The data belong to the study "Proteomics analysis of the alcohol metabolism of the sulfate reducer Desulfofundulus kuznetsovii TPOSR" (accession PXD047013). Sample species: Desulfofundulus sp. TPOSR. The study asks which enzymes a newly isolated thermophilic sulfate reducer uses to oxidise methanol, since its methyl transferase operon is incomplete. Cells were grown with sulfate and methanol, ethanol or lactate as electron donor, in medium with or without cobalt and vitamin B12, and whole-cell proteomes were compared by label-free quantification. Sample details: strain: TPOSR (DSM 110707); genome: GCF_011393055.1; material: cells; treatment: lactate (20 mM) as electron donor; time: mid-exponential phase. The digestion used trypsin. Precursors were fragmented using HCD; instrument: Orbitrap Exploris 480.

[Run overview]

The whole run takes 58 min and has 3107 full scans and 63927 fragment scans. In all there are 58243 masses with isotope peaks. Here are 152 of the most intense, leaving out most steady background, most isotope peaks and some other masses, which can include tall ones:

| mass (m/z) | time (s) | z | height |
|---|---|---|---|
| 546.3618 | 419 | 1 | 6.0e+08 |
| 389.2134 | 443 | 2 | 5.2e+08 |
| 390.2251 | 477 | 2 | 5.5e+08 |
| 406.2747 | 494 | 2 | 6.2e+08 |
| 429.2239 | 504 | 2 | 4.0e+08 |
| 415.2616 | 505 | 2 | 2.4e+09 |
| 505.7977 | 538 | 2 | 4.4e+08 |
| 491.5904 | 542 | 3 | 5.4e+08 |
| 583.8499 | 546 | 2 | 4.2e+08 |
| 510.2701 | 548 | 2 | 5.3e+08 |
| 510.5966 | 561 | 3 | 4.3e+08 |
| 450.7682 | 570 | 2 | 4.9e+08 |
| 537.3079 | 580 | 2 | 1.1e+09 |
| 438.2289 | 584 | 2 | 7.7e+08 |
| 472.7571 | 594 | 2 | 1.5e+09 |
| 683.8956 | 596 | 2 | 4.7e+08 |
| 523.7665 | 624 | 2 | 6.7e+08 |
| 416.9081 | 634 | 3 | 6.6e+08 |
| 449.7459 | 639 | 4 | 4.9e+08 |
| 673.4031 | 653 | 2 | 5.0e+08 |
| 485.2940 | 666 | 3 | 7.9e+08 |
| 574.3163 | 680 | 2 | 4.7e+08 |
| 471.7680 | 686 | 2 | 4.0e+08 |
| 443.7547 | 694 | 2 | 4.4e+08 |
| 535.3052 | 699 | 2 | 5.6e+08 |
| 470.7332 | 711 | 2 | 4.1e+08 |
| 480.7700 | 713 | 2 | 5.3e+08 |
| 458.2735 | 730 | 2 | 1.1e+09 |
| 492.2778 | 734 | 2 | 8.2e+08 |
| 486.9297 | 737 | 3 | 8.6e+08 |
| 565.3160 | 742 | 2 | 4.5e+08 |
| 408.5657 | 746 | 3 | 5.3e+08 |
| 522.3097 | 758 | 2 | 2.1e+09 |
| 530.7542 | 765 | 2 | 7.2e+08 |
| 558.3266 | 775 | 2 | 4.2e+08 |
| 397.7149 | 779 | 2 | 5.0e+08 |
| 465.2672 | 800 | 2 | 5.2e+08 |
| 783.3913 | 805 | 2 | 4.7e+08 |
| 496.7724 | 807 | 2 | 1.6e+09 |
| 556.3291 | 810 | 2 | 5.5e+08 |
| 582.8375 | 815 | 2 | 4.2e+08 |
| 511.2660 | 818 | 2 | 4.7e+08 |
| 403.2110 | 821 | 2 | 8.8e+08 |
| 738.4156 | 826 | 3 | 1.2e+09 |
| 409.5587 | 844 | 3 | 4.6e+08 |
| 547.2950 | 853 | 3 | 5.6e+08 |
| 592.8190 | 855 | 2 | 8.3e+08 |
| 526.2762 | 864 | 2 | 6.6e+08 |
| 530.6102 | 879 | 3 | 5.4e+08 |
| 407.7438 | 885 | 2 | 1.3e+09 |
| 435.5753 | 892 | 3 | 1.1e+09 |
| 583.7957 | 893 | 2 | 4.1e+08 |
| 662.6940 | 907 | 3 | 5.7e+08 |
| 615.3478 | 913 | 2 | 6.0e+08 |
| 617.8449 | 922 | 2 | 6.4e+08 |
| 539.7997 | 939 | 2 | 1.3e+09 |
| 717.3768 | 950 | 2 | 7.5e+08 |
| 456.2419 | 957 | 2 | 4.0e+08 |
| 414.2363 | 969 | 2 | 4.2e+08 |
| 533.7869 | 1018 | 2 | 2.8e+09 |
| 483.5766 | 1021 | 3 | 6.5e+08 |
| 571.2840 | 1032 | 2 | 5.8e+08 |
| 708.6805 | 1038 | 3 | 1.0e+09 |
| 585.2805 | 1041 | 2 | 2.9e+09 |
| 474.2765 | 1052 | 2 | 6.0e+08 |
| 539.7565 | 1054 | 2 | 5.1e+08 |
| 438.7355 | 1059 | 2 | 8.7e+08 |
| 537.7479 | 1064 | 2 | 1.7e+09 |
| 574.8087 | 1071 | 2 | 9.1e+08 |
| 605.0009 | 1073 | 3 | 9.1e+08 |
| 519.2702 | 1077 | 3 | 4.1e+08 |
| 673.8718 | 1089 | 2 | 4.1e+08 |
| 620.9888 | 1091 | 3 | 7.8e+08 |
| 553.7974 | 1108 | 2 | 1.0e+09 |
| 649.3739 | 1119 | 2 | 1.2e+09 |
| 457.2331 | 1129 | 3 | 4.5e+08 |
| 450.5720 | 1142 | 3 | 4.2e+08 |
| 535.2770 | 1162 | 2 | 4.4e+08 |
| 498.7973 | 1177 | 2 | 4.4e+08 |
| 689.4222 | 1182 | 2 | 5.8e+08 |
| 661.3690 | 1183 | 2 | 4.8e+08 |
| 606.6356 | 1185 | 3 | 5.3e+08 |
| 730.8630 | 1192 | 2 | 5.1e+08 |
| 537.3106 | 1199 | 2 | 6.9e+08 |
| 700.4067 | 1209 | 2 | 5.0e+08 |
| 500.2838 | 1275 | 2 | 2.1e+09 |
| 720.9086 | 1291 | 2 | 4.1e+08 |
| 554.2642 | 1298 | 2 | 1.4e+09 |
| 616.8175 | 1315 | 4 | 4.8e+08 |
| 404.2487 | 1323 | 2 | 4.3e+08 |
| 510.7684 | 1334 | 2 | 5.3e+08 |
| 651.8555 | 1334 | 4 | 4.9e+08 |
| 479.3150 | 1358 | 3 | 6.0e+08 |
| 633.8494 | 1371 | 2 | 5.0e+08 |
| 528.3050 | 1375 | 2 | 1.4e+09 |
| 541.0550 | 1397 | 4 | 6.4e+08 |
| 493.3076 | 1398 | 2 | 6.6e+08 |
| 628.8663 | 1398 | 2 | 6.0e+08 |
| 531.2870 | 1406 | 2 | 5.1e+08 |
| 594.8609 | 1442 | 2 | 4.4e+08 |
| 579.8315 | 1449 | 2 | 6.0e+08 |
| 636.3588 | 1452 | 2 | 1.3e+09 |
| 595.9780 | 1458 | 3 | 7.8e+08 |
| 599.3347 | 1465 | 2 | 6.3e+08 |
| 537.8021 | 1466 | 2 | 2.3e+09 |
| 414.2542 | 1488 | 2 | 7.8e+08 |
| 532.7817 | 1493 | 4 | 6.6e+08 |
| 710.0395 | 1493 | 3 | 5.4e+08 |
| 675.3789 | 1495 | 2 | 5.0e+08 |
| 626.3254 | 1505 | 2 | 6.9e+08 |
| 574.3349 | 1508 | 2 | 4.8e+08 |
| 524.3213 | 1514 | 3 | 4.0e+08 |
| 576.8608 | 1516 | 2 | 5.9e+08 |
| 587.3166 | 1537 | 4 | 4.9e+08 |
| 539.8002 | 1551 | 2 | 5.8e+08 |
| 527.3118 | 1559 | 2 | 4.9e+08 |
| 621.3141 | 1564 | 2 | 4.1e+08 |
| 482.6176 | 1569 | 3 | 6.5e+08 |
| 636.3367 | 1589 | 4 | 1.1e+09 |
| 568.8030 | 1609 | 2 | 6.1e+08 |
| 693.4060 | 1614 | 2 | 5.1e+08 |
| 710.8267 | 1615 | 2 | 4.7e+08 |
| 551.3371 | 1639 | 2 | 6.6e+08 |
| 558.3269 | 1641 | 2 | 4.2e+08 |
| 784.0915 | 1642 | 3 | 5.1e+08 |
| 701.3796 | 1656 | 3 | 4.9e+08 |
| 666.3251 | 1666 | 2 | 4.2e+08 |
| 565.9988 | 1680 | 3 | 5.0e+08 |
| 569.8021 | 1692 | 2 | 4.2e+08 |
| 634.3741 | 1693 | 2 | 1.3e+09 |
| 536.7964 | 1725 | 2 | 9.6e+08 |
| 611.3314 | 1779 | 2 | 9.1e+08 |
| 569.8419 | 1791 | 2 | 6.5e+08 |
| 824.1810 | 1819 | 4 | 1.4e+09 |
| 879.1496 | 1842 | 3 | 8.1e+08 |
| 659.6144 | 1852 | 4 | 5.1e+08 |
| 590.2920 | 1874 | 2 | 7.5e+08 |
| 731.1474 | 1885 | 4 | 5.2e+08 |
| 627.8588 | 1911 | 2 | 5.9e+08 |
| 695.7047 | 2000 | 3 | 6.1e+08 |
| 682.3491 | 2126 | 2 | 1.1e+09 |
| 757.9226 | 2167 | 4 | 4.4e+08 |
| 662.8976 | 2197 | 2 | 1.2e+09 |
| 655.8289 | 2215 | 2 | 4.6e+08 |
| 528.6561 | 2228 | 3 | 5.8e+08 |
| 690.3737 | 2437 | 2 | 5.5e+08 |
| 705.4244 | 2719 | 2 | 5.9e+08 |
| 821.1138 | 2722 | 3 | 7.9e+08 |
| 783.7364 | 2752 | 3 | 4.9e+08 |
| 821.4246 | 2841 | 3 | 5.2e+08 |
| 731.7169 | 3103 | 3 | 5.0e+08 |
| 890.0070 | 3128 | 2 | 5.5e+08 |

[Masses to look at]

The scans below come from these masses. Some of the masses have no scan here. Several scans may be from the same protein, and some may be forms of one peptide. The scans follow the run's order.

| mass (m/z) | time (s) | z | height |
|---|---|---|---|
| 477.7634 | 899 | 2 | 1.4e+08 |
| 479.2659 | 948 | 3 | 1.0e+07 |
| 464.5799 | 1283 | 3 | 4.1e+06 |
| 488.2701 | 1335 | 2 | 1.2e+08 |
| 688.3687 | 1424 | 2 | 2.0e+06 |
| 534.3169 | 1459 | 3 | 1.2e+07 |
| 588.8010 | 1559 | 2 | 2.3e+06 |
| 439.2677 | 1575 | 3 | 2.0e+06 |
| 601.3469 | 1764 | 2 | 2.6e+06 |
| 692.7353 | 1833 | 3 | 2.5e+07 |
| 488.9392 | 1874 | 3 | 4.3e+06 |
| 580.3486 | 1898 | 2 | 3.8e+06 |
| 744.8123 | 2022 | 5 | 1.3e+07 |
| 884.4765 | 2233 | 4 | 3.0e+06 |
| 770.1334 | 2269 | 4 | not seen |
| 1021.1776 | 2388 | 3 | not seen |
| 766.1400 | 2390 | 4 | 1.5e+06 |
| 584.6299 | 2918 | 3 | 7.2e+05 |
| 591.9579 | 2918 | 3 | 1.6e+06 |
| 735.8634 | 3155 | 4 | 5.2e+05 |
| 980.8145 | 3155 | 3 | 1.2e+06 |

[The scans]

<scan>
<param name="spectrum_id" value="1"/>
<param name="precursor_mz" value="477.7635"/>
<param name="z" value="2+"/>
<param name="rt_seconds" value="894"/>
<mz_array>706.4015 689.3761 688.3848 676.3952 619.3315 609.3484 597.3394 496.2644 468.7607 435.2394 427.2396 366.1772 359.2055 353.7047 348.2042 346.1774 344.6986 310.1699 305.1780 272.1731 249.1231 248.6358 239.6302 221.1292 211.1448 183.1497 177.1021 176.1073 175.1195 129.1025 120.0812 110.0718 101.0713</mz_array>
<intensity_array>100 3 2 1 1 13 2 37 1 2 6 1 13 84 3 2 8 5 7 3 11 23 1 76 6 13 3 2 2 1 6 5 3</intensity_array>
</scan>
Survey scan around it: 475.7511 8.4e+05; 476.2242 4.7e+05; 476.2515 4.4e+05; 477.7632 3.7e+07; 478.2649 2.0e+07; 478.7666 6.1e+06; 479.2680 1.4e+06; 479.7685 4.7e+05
Plausible peptides:
1. TFPLHSPR: 99%
Explained peaks: 110.07 is Imm-H; 120.08 is Imm-F; 175.12 is y(1); 183.15 is internal PL-CO; 211.14 is internal PL; 221.13 is a(2); 239.63 is y(4)-H2O 2+; 248.64 is y(4) 2+; 249.12 is b(2); 272.17 is y(2); 305.18 is y(5) 2+; 344.70 is y(6)-H2O 2+; 346.18 is b(3); 348.20 is internal PLH; 353.70 is y(6) 2+; 359.21 is y(3); 427.24 is y(7) 2+; 435.24 is internal PLHS; 468.76 is precursor-H2O 2+; 496.26 is y(4); 609.35 is y(5); 688.38 is y(6)-H2O; 689.38 is y(6)-NH3; 706.40 is y(6)

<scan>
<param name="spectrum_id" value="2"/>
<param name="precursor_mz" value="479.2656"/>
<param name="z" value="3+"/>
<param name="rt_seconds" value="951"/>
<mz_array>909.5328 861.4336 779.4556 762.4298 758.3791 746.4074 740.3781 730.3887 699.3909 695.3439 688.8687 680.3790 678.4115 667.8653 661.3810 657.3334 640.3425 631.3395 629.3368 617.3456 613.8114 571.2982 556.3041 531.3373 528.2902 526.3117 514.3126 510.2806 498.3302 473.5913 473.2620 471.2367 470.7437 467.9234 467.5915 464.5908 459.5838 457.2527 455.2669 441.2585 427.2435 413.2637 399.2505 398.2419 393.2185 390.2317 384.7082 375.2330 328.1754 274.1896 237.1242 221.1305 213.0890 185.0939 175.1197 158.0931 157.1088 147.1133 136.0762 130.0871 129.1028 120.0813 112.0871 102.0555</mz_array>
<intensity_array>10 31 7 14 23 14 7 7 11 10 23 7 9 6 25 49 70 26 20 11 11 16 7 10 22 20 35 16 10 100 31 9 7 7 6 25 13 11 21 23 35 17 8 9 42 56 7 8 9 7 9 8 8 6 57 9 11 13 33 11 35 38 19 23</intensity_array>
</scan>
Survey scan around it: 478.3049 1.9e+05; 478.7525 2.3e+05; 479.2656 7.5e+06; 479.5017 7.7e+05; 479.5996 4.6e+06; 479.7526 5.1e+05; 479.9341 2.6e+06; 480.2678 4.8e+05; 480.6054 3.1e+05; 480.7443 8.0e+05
Plausible peptides:
1. RGGGLSETFTVRR: 99%
Explained peaks: 102.06 is Imm-E; 112.09 is Imm-R-NH3; 120.08 is Imm-F; 157.11 is y(1)-H2O; 158.09 is y(1)-NH3; 175.12 is y(1); 221.13 is b(5) 2+; 328.18 is b(4); 390.23 is y(6) 2+; 413.26 is y(3)-NH3; 441.26 is b(5); 473.26 is precursor-H2O 3+; 473.59 is precursor-NH3 3+; 510.28 is b(6)-H2O; 514.31 is y(4)-NH3; 528.29 is b(6); 531.34 is y(4); 629.34 is a(7); 631.34 is b(12) 2+; 640.34 is y(12) 2+; 657.33 is b(7); 661.38 is y(5)-NH3; 678.41 is y(5); 730.39 is a(8); 740.38 is b(8)-H2O; 758.38 is b(8); 762.43 is y(6)-NH3; 779.46 is y(6)
Likely also present: RVNGVYDSDPLKNPNAR [z=4] - 427.24 is b(4); 457.25 is y(4); 526.31 is b(5); 571.30 is y(5); 699.39 is y(6); 909.53 is y(8)

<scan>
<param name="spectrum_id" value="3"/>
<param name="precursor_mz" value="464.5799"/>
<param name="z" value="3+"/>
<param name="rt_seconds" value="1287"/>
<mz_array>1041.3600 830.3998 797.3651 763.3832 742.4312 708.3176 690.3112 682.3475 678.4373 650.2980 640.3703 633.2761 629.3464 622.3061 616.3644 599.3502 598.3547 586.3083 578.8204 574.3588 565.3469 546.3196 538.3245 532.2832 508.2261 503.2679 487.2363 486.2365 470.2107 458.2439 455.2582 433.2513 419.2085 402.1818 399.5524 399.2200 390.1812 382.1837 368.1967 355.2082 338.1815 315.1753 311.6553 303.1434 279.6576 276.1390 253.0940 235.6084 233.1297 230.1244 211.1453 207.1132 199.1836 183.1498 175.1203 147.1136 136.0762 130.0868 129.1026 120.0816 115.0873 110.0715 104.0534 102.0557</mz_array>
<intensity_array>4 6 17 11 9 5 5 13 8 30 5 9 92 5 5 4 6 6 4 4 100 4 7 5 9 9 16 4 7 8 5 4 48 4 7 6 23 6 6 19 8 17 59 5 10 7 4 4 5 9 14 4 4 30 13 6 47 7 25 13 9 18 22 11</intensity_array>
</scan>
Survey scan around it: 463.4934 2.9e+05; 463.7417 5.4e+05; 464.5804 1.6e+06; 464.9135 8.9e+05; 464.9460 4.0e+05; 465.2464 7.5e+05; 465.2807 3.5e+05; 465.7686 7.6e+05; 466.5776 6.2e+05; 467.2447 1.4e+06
Plausible peptides:
1. M[+15.9949]KNPYLPLPM[+15.9949]R: 99%
Explained peaks: 104.05 is Imm-M; 136.08 is Imm-Y; 175.12 is y(1); 183.15 is internal LP-CO; 211.15 is internal LP; 235.61 is b(4)-NH3 2+; 276.14 is b(2); 315.18 is y(5) 2+; 355.21 is y(3)-CH4SO; 390.18 is b(3); 402.18 is y(3)-NH3; 419.21 is y(3); 470.21 is b(4)-NH3; 487.24 is b(4); 565.35 is y(5)-CH4SO; 622.31 is a(5); 629.35 is y(5); 633.28 is b(5)-NH3; 650.30 is b(5); 742.43 is y(6); 763.38 is b(6)

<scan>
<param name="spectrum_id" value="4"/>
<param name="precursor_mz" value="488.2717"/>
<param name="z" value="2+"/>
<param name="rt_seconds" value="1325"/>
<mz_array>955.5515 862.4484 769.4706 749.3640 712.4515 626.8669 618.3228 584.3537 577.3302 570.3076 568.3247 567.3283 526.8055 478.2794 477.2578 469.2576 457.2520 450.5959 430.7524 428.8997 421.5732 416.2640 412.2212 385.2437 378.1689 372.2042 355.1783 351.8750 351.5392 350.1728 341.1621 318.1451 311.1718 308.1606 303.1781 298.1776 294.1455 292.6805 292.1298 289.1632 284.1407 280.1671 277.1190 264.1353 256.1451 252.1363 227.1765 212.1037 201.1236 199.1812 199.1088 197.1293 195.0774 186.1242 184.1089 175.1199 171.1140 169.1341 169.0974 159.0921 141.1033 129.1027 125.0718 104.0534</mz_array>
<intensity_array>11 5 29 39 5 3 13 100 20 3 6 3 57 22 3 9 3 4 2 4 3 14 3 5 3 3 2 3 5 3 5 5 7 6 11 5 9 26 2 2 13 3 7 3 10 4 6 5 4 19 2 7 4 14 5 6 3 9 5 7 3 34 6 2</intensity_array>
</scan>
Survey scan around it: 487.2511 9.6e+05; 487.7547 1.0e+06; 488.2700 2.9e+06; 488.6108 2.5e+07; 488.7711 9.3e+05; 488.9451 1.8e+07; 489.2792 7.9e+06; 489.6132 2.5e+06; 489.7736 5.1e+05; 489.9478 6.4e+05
Plausible peptides:
1. IIMSLENR: 85%
Explained peaks: 104.05 is Imm-M; 175.12 is y(1); 199.18 is a(2); 227.18 is b(2); 289.16 is y(2); 618.32 is y(5); 749.36 is y(6); 862.45 is y(7)
Likely also present: NPVTPWGKPALGAR [z=3] - 212.10 is b(2); 303.18 is y(3); 311.17 is b(3); 412.22 is b(4); 416.26 is y(4); 584.35 is y(6); 712.45 is y(7); 769.47 is y(8); 955.55 is y(9)

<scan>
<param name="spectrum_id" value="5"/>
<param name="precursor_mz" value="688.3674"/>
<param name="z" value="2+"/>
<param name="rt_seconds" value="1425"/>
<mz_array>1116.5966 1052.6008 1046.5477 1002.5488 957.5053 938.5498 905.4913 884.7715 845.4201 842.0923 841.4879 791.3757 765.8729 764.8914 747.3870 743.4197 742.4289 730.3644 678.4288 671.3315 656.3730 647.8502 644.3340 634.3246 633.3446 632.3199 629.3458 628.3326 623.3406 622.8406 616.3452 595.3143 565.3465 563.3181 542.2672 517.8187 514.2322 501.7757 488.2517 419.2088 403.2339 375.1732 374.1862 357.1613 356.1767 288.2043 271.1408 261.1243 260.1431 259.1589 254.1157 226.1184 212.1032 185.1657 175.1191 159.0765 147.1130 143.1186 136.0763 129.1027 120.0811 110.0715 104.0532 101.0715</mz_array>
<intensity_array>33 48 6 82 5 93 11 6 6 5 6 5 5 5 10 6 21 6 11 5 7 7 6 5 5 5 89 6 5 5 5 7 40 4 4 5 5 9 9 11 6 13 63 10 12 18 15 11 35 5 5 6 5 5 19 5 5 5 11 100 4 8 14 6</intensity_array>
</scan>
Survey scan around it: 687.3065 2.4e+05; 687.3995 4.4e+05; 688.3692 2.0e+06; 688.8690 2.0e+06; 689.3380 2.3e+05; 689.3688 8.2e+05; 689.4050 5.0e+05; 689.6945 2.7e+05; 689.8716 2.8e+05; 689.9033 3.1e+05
Compared with scan 3, this peptide measures about 16.00 Da lighter. Shared peaks include scan 3's y(1), y(3), y(5) and y(6). Moved by the same mass: scan 3's b(2) to 260.14, b(3) to 374.19, b(6) to 747.39.
Plausible peptides:
1. MKNPYLPLPM[+15.9949]R: 99%
Explained peaks: 104.05 is Imm-M; 136.08 is Imm-Y; 175.12 is y(1); 212.10 is internal NP; 260.14 is b(2); 261.12 is internal PY; 356.18 is b(3)-H2O; 357.16 is b(3)-NH3; 374.19 is b(3); 419.21 is y(3); 488.25 is internal NPYL; 501.78 is y(8) 2+; 565.35 is y(5)-CH4SO; 622.84 is y(10) 2+; 623.34 is y(10) 2+ 13C; 629.35 is y(5); 678.43 is y(6)-CH4SO; 730.36 is b(6)-NH3; 742.43 is y(6); 747.39 is b(6); 905.49 is y(7); 938.55 is y(8)-CH4SO; 1002.55 is y(8); 1116.60 is y(9)

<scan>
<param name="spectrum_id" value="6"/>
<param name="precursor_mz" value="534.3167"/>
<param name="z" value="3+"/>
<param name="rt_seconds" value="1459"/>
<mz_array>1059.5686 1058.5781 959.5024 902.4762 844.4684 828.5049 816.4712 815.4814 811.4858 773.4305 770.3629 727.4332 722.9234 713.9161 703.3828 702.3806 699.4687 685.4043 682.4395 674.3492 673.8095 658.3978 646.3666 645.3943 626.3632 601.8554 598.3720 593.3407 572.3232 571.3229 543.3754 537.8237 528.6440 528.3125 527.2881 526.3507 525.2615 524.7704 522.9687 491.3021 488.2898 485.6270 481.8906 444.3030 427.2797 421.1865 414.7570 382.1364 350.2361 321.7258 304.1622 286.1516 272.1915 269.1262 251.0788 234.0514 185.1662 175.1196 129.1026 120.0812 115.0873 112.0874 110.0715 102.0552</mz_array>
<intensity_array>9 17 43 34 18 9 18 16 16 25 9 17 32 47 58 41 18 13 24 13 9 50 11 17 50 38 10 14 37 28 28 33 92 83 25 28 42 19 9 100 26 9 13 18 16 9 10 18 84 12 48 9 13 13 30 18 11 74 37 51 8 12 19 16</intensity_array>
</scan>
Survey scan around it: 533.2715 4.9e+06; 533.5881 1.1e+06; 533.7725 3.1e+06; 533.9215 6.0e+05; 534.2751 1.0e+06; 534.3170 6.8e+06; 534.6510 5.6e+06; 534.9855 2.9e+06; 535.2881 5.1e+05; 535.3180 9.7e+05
Plausible peptides:
1. ERIQVFEGVVIRR: 99%
Explained peaks: 102.06 is a(1); 112.09 is Imm-R-NH3; 120.08 is Imm-F; 175.12 is y(1); 269.13 is b(2)-NH3; 272.19 is y(4) 2+; 286.15 is b(2); 321.73 is y(5) 2+; 350.24 is y(6) 2+; 414.76 is y(7) 2+; 427.28 is y(3)-NH3; 444.30 is y(3); 488.29 is y(8) 2+; 491.30 is y(12) 3+; 526.35 is y(4)-NH3; 527.29 is b(4); 528.31 is precursor-H2O 3+; 528.64 is precursor-NH3 3+; 537.82 is y(9) 2+; 543.38 is y(4); 593.34 is y(10)-NH3 2+; 598.37 is a(5); 601.86 is y(10) 2+; 626.36 is b(5); 658.40 is y(11) 2+; 682.44 is y(6)-NH3; 699.47 is y(6); 713.92 is b(12) 2+; 727.43 is y(12)-H2O 2+; 773.43 is b(6); 811.49 is y(7)-NH3; 828.50 is y(7); 902.48 is b(7); 959.50 is b(8); 1058.58 is b(9)

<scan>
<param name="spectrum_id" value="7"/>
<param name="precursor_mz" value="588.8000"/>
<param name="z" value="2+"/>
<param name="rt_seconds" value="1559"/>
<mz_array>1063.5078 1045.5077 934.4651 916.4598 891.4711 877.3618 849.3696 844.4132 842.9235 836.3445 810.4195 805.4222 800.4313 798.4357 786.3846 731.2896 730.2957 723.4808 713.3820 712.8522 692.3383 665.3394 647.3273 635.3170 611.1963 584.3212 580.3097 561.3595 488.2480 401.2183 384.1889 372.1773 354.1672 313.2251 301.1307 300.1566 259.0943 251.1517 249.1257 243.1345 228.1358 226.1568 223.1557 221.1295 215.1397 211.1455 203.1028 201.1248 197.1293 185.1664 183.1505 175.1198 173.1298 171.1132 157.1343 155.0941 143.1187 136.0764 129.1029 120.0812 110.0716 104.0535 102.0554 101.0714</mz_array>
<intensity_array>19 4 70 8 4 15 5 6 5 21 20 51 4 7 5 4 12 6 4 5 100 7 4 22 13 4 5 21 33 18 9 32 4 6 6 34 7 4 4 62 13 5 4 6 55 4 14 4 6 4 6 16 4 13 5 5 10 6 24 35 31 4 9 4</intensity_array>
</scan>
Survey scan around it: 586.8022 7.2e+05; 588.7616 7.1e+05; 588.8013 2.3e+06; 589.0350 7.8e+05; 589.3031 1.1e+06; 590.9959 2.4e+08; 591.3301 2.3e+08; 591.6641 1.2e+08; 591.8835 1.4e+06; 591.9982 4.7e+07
Plausible peptides:
1. LEELGFSPER: 99%
Explained peaks: 102.06 is Imm-E; 120.08 is Imm-F; 143.12 is internal LG-CO; 171.11 is internal LG; 175.12 is y(1); 215.14 is a(2); 243.13 is b(2); 259.09 is internal EE; 300.16 is internal ELG; 354.17 is b(3)-H2O; 372.18 is b(3); 384.19 is y(3)-NH3; 401.22 is y(3); 488.25 is y(4); 635.32 is y(5); 692.34 is y(6); 805.42 is y(7); 916.46 is y(8)-H2O; 934.47 is y(8); 1063.51 is y(9)

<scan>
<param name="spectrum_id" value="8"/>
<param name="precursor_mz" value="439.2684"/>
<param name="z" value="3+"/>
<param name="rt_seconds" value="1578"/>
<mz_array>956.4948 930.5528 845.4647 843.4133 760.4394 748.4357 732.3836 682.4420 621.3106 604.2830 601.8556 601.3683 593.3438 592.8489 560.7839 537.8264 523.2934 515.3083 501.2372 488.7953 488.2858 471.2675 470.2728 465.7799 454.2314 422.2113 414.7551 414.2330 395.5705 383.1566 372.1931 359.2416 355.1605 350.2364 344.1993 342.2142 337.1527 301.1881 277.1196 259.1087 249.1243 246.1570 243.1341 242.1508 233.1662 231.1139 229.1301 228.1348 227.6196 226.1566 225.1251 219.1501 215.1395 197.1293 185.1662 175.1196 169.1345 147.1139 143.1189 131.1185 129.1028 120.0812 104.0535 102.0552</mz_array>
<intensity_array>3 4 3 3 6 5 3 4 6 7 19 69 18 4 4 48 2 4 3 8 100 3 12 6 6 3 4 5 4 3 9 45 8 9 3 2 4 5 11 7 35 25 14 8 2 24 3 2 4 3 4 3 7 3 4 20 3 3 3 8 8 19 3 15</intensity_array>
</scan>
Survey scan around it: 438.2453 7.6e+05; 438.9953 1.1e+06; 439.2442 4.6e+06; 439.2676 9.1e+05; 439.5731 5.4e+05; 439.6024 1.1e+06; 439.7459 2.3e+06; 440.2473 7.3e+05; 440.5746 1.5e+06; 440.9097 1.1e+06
Compared with scan 6, this peptide measures about 285.14 Da lighter. Shared peaks include scan 6's y(1), y(6) 2+, y(7) 2+, y(9) 2+ and y(10) 2+. Shifted by that mass: that scan's b(4) to 242.15 (b(2) here), b(6) to 488.29 (b(4) here).
Plausible peptides:
1. IQVFEGVVIRR: 99%
Explained peaks: 102.06 is Imm-E; 120.08 is Imm-F; 175.12 is y(1); 225.13 is b(2)-NH3; 242.15 is b(2); 350.24 is y(6) 2+; 414.76 is y(7) 2+; 470.27 is b(4)-H2O; 488.29 is b(4); 537.83 is y(9) 2+; 592.85 is y(10)-H2O 2+; 593.34 is y(10)-NH3 2+; 601.86 is y(10) 2+; 682.44 is y(6)-NH3

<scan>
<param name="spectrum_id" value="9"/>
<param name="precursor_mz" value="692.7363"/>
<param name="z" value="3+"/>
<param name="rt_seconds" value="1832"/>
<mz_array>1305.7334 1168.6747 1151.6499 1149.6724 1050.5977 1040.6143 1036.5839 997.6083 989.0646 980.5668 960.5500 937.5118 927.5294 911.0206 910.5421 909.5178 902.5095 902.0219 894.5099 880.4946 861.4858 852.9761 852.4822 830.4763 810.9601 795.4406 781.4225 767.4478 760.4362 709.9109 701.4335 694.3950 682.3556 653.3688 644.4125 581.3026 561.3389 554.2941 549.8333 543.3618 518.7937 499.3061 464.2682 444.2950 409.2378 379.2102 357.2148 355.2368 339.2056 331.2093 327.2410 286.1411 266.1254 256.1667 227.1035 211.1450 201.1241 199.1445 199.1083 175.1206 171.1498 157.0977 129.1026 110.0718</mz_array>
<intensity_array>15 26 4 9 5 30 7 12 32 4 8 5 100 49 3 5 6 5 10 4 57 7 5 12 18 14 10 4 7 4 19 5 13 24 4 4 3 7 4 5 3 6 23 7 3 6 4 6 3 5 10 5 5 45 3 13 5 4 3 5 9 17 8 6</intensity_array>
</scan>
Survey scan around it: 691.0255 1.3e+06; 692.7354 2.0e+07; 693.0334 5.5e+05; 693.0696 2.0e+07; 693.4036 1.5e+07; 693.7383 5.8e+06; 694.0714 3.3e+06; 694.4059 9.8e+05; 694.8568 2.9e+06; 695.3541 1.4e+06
Plausible peptides:
1. VGVVTTTLHQLPEGTVLGVR: 99%
Explained peaks: 110.07 is Imm-H; 129.10 is a(2); 157.10 is b(2); 171.15 is internal VV-CO; 175.12 is y(1); 199.11 is internal PE-CO; 199.14 is internal VV; 201.12 is internal VT; 211.15 is internal LP; 227.10 is internal PE; 256.17 is b(3); 266.13 is internal HQ; 327.24 is a(4); 331.21 is y(3); 339.21 is internal QLP; 355.24 is b(4); 357.21 is internal GVVT; 379.21 is internal LHQ; 444.30 is y(4); 464.27 is y(9) 2+; 518.79 is b(10) 2+; 543.36 is y(5); 644.41 is y(6); 653.37 is y(12) 2+; 701.43 is y(7); 709.91 is y(13) 2+; 760.44 is y(14) 2+; 810.96 is y(15) 2+; 830.48 is y(8); 852.48 is y(16)-H2O 2+; 852.98 is y(16)-NH3 2+; 861.49 is y(16) 2+; 902.51 is y(17)-NH3 2+; 909.52 is y(9)-H2O; 911.02 is y(17) 2+; 927.53 is y(9); 960.55 is y(18) 2+; 989.06 is y(19) 2+; 1036.58 is b(10); 1040.61 is y(10); 1149.67 is b(11); 1151.65 is y(11)-NH3; 1168.67 is y(11); 1305.73 is y(12)

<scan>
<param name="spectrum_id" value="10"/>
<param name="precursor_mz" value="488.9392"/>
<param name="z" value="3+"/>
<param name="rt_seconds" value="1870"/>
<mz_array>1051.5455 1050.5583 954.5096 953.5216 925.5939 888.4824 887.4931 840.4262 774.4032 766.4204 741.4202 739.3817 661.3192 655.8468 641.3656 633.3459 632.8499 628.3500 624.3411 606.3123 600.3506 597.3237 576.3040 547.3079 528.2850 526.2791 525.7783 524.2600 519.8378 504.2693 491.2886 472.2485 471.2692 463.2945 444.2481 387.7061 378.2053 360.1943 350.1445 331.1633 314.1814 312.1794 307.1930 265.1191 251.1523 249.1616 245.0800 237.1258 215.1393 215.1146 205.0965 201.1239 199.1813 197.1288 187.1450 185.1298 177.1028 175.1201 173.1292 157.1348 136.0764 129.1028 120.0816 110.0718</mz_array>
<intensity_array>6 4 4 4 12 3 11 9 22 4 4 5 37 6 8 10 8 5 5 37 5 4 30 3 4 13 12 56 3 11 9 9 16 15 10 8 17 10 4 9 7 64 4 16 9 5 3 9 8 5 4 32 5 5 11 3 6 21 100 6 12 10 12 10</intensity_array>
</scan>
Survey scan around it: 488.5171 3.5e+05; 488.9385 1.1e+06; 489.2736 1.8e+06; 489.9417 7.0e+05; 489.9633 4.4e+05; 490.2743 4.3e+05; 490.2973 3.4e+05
Plausible peptides:
1. SLITYILHPDHR: 99%
Explained peaks: 110.07 is Imm-H; 136.08 is Imm-Y; 173.13 is a(2); 175.12 is y(1); 187.15 is internal IT-CO; 197.13 is internal IT-H2O; 201.12 is b(2); 215.14 is internal IT; 237.13 is internal TY-CO; 251.15 is internal LH; 265.12 is internal TY; 312.18 is y(2); 331.16 is y(5) 2+; 350.14 is internal HPD; 360.19 is internal ITY-H2O; 378.21 is internal ITY; 387.71 is y(6) 2+; 444.25 is y(7) 2+; 491.29 is internal LITY; 524.26 is y(4); 525.78 is y(8) 2+; 526.28 is y(8) 2+ 13C; 576.30 is y(9) 2+; 632.85 is y(10) 2+; 633.35 is y(10) 2+ 13C; 661.32 is y(5); 774.40 is y(6); 887.49 is y(7); 1050.56 is y(8)

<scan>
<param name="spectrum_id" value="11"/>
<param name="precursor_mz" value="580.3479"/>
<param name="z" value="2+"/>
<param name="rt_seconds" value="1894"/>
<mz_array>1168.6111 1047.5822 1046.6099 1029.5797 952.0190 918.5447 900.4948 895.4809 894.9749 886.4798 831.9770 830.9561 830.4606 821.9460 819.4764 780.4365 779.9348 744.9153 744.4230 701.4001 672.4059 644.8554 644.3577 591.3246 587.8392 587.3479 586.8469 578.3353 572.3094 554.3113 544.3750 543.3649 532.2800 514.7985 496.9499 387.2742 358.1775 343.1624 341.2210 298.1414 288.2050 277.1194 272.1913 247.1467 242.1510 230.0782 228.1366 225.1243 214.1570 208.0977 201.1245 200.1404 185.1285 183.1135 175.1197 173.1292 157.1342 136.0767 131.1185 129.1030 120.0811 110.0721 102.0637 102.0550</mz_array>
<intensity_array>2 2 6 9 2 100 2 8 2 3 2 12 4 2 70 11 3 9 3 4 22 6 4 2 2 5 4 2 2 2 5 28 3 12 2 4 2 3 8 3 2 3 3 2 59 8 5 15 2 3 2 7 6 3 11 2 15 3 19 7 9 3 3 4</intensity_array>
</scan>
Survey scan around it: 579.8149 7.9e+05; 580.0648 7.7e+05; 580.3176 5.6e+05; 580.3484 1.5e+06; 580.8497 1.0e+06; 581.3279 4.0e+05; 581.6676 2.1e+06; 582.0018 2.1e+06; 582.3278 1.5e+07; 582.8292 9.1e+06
Plausible peptides:
1. IQVFEGVVIR: 99%
Explained peaks: 102.06 is Imm-E; 120.08 is Imm-F; 175.12 is y(1); 200.14 is internal QV-CO; 214.16 is a(2); 225.12 is b(2)-NH3; 228.14 is internal QV; 242.15 is b(2); 247.15 is internal VF; 277.12 is internal FE; 288.21 is y(2); 341.22 is b(3); 387.27 is y(3); 514.80 is y(9)-H2O 2+; 543.36 is y(5); 672.41 is y(6); 819.48 is y(7); 918.54 is y(8); 1029.58 is y(9)-NH3; 1046.61 is y(9)

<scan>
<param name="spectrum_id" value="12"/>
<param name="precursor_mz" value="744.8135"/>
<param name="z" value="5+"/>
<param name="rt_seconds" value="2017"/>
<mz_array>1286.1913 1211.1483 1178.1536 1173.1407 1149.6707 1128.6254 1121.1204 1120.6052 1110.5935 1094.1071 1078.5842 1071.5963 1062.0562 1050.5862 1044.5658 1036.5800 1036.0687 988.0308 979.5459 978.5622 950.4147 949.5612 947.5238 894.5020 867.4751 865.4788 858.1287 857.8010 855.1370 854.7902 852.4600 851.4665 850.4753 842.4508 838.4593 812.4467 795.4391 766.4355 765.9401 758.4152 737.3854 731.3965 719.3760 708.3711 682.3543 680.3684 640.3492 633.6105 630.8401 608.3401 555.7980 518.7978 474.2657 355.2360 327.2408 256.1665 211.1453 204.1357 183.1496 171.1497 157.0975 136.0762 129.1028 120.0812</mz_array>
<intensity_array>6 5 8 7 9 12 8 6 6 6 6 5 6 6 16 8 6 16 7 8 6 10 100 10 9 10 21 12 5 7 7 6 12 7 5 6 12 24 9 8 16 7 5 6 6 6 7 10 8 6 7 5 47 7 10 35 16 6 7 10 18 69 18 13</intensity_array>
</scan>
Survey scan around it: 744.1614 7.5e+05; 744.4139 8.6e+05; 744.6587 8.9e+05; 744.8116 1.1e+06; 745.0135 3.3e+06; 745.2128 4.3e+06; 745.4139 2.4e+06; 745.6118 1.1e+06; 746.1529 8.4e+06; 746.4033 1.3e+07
Against scan 9, the neutral mass is about 1643.84 Da heavier. Recurring here: scan 9's b(2), b(3), b(4), b(10), b(10) 2+ and b(11). Shifted by that mass, divided by the ion's charge: that scan's y(9) 2+ to 1286.19 (y(24) 2+ here).
Plausible peptides:
1. VGVVTTTLHQLPEGTVLGVRGPLGNNYPIEEFKGK: 90%
Explained peaks: 120.08 is Imm-F; 129.10 is a(2); 136.08 is Imm-Y; 157.10 is b(2); 183.15 is internal LP-CO; 204.14 is y(2); 211.15 is internal LP; 256.17 is b(3); 327.24 is a(4); 355.24 is b(4); 474.27 is y(8) 2+; 518.80 is b(10) 2+; 555.80 is y(9) 2+; 608.34 is y(5); 719.38 is y(6)-H2O; 737.39 is y(6); 758.42 is b(15)-H2O 2+; 850.48 is y(7); 857.80 is y(24) 3+; 858.13 is y(24) 3+ 13C; 947.52 is y(8); 988.03 is y(18) 2+; 1036.07 is y(19)-NH3 2+; 1036.58 is b(10); 1044.57 is y(19) 2+; 1094.11 is y(20) 2+; 1110.59 is y(9); 1149.67 is b(11); 1173.14 is y(22) 2+; 1286.19 is y(24) 2+

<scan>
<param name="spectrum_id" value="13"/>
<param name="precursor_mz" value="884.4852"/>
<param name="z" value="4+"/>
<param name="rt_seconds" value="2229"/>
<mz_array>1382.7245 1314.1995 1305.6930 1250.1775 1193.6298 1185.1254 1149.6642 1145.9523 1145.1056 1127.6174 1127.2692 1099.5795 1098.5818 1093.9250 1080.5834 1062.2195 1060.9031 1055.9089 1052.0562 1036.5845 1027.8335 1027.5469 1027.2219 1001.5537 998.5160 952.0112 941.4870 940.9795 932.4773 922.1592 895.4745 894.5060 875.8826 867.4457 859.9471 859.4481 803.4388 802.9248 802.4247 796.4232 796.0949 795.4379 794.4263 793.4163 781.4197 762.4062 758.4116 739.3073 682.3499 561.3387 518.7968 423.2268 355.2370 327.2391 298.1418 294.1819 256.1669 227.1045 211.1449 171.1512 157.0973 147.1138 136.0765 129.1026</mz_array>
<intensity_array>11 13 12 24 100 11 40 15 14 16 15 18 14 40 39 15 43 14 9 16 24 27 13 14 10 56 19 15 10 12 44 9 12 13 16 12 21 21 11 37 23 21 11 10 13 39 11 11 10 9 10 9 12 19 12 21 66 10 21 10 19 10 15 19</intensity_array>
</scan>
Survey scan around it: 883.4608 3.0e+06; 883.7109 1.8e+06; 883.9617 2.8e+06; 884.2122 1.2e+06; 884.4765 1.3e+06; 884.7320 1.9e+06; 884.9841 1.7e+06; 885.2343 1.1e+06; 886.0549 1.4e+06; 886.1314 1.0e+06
Compared with scan 12, this peptide measures about 185.12 Da lighter. The peaks in common include that scan's b(2), b(3), b(4), b(10), b(10) 2+ and b(11). Shifted by that mass, divided by the ion's charge: that scan's y(5) to 423.23 (y(3) here), y(8) to 762.41 (y(6) here), y(18) 2+ to 895.47 (y(16) 2+ here), y(19) 2+ to 952.01 (y(17) 2+ here), y(20) 2+ to 1001.55 (y(18) 2+ here).
Plausible peptides:
1. VGVVTTTLHQLPEGTVLGVRGPLGNNYPIEEFK: 99%
Explained peaks: 129.10 is a(2); 136.08 is Imm-Y; 147.11 is y(1); 157.10 is b(2); 211.14 is internal LP; 227.10 is internal PE; 256.17 is b(3); 294.18 is y(2); 327.24 is a(4); 355.24 is b(4); 423.23 is y(3); 518.80 is b(10) 2+; 758.41 is b(15)-H2O 2+; 762.41 is y(6); 796.09 is y(22) 3+; 796.42 is y(22) 3+ 13C; 895.47 is y(16) 2+; 922.16 is y(25) 3+; 952.01 is y(17) 2+; 1001.55 is y(18) 2+; 1027.22 is y(28) 3+; 1036.58 is b(10); 1052.06 is y(19) 2+; 1060.90 is y(29) 3+; 1080.58 is y(20) 2+; 1093.93 is y(30) 3+; 1145.11 is y(21) 2+; 1145.95 is y(32) 3+; 1149.66 is b(11); 1185.13 is y(22)-NH3 2+; 1193.63 is y(22) 2+; 1250.18 is y(23) 2+; 1305.69 is y(24)-NH3 2+; 1314.20 is y(24) 2+; 1382.72 is y(25) 2+

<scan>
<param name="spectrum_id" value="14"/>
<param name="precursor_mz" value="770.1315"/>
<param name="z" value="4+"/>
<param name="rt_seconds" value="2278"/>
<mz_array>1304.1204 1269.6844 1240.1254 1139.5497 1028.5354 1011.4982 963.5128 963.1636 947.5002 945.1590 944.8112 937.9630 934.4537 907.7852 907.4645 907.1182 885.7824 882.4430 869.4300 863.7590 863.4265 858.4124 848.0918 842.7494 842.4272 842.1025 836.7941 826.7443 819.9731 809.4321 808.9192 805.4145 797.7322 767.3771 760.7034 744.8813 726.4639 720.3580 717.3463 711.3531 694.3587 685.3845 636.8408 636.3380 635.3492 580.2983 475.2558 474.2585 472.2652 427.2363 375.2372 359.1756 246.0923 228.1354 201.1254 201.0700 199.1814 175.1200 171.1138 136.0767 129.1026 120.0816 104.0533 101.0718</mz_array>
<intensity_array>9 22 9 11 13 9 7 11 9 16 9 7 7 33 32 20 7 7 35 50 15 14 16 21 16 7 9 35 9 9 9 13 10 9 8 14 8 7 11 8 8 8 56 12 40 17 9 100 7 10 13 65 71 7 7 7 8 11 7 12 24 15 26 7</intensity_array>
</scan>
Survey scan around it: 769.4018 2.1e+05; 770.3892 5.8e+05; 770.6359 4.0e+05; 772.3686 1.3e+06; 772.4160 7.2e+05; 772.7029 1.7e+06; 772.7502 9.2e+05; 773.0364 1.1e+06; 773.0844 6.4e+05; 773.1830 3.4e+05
Plausible peptides:
1. MNLIQSLEQEQM[+15.9949]KTDIPDFRPGDTVR: 99%
Explained peaks: 101.07 is Imm-Q; 104.05 is Imm-M; 120.08 is Imm-F; 175.12 is y(1); 201.13 is internal SL; 228.14 is internal NL; 246.09 is b(2); 359.18 is b(3); 375.24 is y(3); 472.27 is b(4); 474.26 is y(8) 2+; 580.30 is y(10) 2+; 636.84 is y(11) 2+; 694.36 is y(12) 2+; 744.88 is y(13) 2+; 797.73 is y(20) 3+; 808.92 is y(14) 2+; 826.74 is y(21) 3+; 863.43 is b(22) 3+; 869.43 is y(22) 3+; 882.44 is y(15) 2+; 907.12 is y(23) 3+; 937.96 is y(16)-NH3 2+; 944.81 is y(24) 3+; 947.50 is y(8); 1139.55 is b(19) 2+

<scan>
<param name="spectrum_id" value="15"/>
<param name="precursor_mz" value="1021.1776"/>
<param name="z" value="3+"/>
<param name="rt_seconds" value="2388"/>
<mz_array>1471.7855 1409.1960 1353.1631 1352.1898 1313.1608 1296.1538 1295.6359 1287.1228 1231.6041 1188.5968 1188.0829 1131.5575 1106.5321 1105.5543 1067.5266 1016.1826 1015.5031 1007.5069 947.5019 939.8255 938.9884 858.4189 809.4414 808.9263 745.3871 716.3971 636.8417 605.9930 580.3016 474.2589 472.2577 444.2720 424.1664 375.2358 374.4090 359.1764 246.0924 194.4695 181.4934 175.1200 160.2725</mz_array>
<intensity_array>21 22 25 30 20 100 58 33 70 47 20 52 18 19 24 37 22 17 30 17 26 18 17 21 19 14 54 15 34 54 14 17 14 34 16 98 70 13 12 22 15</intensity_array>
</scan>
Relative to scan 14, the neutral mass is about 15.99 Da lighter. Shared peaks include scan 14's b(4), y(1), y(3), y(8), y(8) 2+, y(10) 2+, y(11) 2+ and y(14) 2+. Moved by the same mass, divided by the ion's charge: that scan's b(19) 2+ to 1131.56.
Plausible peptides:
1. MNLIQSLEQEQMKTDIPDFRPGDTVR: 90%
Explained peaks: 175.12 is y(1); 246.09 is b(2); 359.18 is b(3); 375.24 is y(3); 472.26 is b(4); 474.26 is y(8) 2+; 580.30 is y(10) 2+; 636.84 is y(11) 2+; 808.93 is y(14) 2+; 947.50 is y(8); 1015.50 is precursor-NH3 3+; 1131.56 is b(19) 2+; 1188.08 is y(20) 2+; 1231.60 is y(21) 2+; 1287.12 is y(22)-NH3 2+; 1295.64 is y(22) 2+; 1352.19 is y(23) 2+

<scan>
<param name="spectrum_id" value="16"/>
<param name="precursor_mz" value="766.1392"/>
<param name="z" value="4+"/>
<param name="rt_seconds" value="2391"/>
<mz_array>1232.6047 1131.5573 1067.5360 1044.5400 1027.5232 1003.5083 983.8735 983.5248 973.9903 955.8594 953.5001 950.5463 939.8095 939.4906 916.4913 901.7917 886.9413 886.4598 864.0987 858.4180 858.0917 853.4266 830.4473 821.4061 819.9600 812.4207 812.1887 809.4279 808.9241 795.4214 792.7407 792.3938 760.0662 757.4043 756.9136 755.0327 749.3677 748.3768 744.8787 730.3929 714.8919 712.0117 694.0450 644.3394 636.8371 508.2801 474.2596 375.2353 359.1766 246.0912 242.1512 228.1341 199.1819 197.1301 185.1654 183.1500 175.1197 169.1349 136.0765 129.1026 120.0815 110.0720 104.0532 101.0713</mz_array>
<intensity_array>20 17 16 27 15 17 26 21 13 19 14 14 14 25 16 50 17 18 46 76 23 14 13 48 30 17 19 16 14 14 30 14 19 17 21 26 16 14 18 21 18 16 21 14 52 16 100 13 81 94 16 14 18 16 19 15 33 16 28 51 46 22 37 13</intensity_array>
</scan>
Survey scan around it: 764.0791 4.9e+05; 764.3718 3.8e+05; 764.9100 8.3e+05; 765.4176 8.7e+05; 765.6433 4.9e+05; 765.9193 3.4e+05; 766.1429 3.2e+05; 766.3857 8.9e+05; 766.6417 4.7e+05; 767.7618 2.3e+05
Same neutral mass as scan 15, in a different charge state and at about the same time. The peaks in common include scan 15's b(2), b(3), b(19) 2+, y(1), y(3), y(8) 2+, y(11) 2+ and y(14) 2+.
Plausible peptides:
1. MNLIQSLEQEQMKTDIPDFRPGDTVR: 99%
Explained peaks: 101.07 is Imm-Q; 104.05 is Imm-M; 120.08 is Imm-F; 175.12 is y(1); 228.13 is internal NL; 242.15 is internal IQ; 246.09 is b(2); 359.18 is b(3); 375.24 is y(3); 474.26 is y(8) 2+; 636.84 is y(11) 2+; 644.34 is y(6); 744.88 is y(13) 2+; 792.39 is y(20) 3+; 808.92 is y(14) 2+; 809.43 is y(14) 2+ 13C; 821.41 is y(21) 3+; 858.09 is b(22) 3+; 864.10 is y(22) 3+; 901.79 is y(23) 3+; 939.49 is y(24) 3+; 1044.54 is y(9)-H2O; 1131.56 is b(19) 2+

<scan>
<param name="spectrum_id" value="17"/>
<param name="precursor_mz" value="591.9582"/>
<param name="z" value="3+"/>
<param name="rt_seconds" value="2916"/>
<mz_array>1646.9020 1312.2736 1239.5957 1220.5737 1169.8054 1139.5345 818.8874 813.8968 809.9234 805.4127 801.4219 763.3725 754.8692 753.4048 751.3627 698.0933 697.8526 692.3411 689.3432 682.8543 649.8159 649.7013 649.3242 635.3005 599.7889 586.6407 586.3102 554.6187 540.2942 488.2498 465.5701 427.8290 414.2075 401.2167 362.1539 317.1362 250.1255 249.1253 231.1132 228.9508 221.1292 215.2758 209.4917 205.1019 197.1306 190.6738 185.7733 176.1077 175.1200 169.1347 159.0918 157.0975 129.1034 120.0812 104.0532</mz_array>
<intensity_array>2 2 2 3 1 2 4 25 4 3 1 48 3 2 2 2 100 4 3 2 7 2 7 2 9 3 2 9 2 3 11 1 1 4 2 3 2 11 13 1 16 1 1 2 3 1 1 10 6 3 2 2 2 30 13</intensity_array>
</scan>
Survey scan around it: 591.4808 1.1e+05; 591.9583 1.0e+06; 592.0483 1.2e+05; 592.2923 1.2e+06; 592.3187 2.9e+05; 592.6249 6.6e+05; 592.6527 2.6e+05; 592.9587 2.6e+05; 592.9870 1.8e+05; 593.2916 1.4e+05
Against scan 7, the neutral mass is about 597.27 Da heavier. Shared peaks include scan 7's y(1), y(3), y(4), y(6) and y(7).
Plausible peptides:
1. FTMPVLEELGFSPER, carrying a sodium ion in place of a proton (+21.982 Da) at an undetermined site: 90%
Explained peaks: 104.05 is Imm-M; 120.08 is Imm-F; 169.13 is internal PV-CO; 175.12 is y(1); 197.13 is internal PV; 221.13 is a(2); 231.11 is b(2)-H2O; 249.13 is b(2); 362.15 is b(3)-H2O; 401.22 is y(3); 465.57 is y(12) 3+; 488.25 is y(4); 599.79 is y(10) 2+; 649.32 is y(11) 2+; 689.34 is y(12)-NH3 2+; 692.34 is y(6); 697.85 is y(12) 2+; 754.87 is y(13)-NH3 2+; 763.37 is y(13) 2+; 805.41 is y(7); 813.90 is y(14) 2+; 1139.53 is b(10)

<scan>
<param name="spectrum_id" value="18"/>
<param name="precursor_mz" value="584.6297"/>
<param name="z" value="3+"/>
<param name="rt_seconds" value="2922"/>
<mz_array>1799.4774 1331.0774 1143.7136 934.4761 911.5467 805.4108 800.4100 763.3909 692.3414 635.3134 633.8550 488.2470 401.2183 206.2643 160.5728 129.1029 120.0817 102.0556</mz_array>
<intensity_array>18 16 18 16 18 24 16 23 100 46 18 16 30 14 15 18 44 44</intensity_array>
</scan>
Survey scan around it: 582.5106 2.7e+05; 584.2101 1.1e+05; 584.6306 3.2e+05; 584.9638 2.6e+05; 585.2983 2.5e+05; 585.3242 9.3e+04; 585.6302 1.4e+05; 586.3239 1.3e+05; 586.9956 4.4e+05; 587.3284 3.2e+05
Against scan 17, the neutral mass is about 21.99 Da lighter. Shared peaks include scan 17's y(3), y(4), y(6) and y(7).
Plausible peptides:
1. FTMPVLEELGFSPER: 90%
Explained peaks: 102.06 is Imm-E; 120.08 is Imm-F; 401.22 is y(3); 488.25 is y(4); 635.31 is y(5); 692.34 is y(6); 800.41 is b(7)-H2O; 805.41 is y(7); 934.48 is y(8)

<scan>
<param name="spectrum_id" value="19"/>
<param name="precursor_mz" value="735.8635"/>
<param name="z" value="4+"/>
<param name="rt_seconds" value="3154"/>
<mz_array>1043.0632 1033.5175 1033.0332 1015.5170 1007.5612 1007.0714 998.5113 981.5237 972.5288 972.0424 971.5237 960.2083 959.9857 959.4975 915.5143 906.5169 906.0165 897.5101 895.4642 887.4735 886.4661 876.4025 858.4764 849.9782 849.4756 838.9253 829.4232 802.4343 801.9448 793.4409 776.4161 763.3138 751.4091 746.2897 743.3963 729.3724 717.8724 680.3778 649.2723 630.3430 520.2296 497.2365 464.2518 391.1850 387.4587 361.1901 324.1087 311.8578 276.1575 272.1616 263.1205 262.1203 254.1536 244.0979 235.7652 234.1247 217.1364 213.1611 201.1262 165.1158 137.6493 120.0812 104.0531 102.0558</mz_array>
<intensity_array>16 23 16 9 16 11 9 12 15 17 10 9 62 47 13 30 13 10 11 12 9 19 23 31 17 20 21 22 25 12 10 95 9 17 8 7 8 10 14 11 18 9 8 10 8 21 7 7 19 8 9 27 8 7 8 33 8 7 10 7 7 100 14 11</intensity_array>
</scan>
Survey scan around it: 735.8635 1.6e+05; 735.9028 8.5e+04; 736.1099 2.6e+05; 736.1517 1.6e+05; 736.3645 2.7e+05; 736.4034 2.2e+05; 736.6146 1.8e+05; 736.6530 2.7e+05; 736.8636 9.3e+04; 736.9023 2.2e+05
Plausible peptides:
1. NFVETEDKLIHTFTLEFLNEEDEK: 90%
Explained peaks: 102.06 is Imm-E; 120.08 is Imm-F; 234.12 is a(2); 262.12 is b(2); 276.16 is y(2); 361.19 is b(3); 391.19 is y(3); 520.23 is y(4); 649.27 is y(5); 746.29 is y(6)-NH3; 763.31 is y(6); 829.42 is b(14)-H2O 2+; 876.40 is y(7); 959.50 is b(16) 2+; 1033.03 is b(17) 2+

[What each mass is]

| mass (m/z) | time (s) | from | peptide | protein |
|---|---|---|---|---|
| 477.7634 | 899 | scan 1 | TFPLHSPR | rplS |
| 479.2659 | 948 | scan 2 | RGGGLSETFTVRR | rplS |
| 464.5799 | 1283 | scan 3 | M[+15.9949]KNPYLPLPM[+15.9949]R | NAD(P)H-flavin reductase (A0A1M6DM10) |
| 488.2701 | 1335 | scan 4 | IIMSLENR | NAD(P)H-flavin reductase (A0A1M6DM10) |
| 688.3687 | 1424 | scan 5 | MKNPYLPLPM[+15.9949]R | NAD(P)H-flavin reductase (A0A1M6DM10) |
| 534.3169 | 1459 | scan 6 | ERIQVFEGVVIRR | rplS |
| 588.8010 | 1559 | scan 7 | LEELGFSPER | a variant or close relative of NAD(P)H-flavin reductase (A0A1M6DM10) |
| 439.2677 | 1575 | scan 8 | IQVFEGVVIRR | rplS |
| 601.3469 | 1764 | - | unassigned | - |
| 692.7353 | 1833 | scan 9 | VGVVTTTLHQLPEGTVLGVR | NAD(P)H-flavin reductase (A0A1M6DM10) |
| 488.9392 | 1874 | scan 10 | SLITYILHPDHR | NAD(P)H-flavin reductase (A0A1M6DM10) |
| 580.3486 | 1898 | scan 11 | IQVFEGVVIR | rplS |
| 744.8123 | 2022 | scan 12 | VGVVTTTLHQLPEGTVLGVRGPLGNNYPIEEFKGK | NAD(P)H-flavin reductase (A0A1M6DM10) |
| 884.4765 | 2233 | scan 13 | VGVVTTTLHQLPEGTVLGVRGPLGNNYPIEEFK | NAD(P)H-flavin reductase (A0A1M6DM10) |
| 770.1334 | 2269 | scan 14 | MNLIQSLEQEQM[+15.9949]KTDIPDFRPGDTVR | rplS |
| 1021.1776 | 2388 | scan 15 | MNLIQSLEQEQMKTDIPDFRPGDTVR | rplS |
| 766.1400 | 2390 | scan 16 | MNLIQSLEQEQMKTDIPDFRPGDTVR | rplS |
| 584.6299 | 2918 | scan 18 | FTMPVLEELGFSPER | a variant or close relative of NAD(P)H-flavin reductase (A0A1M6DM10) |
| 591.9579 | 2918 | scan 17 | FTMPVLEELGFSPER + a sodium ion in place of a proton (+21.982 Da) (site open) | a variant or close relative of NAD(P)H-flavin reductase (A0A1M6DM10) |
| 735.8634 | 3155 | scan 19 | NFVETEDKLIHTFTLEFLNEEDEK | NAD(P)H-flavin reductase (A0A1M6DM10) |
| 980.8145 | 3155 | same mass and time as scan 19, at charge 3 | NFVETEDKLIHTFTLEFLNEEDEK | NAD(P)H-flavin reductase (A0A1M6DM10) |

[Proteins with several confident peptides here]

- Scans 1, 2, 6, 8, 11, 14, 15 and 16: 6 peptides of Large ribosomal subunit protein bL19 (rplS, A0A1M6KV44, Desulfofundulus thermosubterraneus). These scans cover residues 1-26, 37-62 and 72-79 of its 113 residues.
- Scans 3, 4, 5, 7, 9, 10, 12, 13, 17, 18 and 19: 9 peptides of NAD(P)H-flavin reductase (SAMN02745219_00969, A0A1M6DM10, Desulfofundulus thermosubterraneus) or of its close relatives.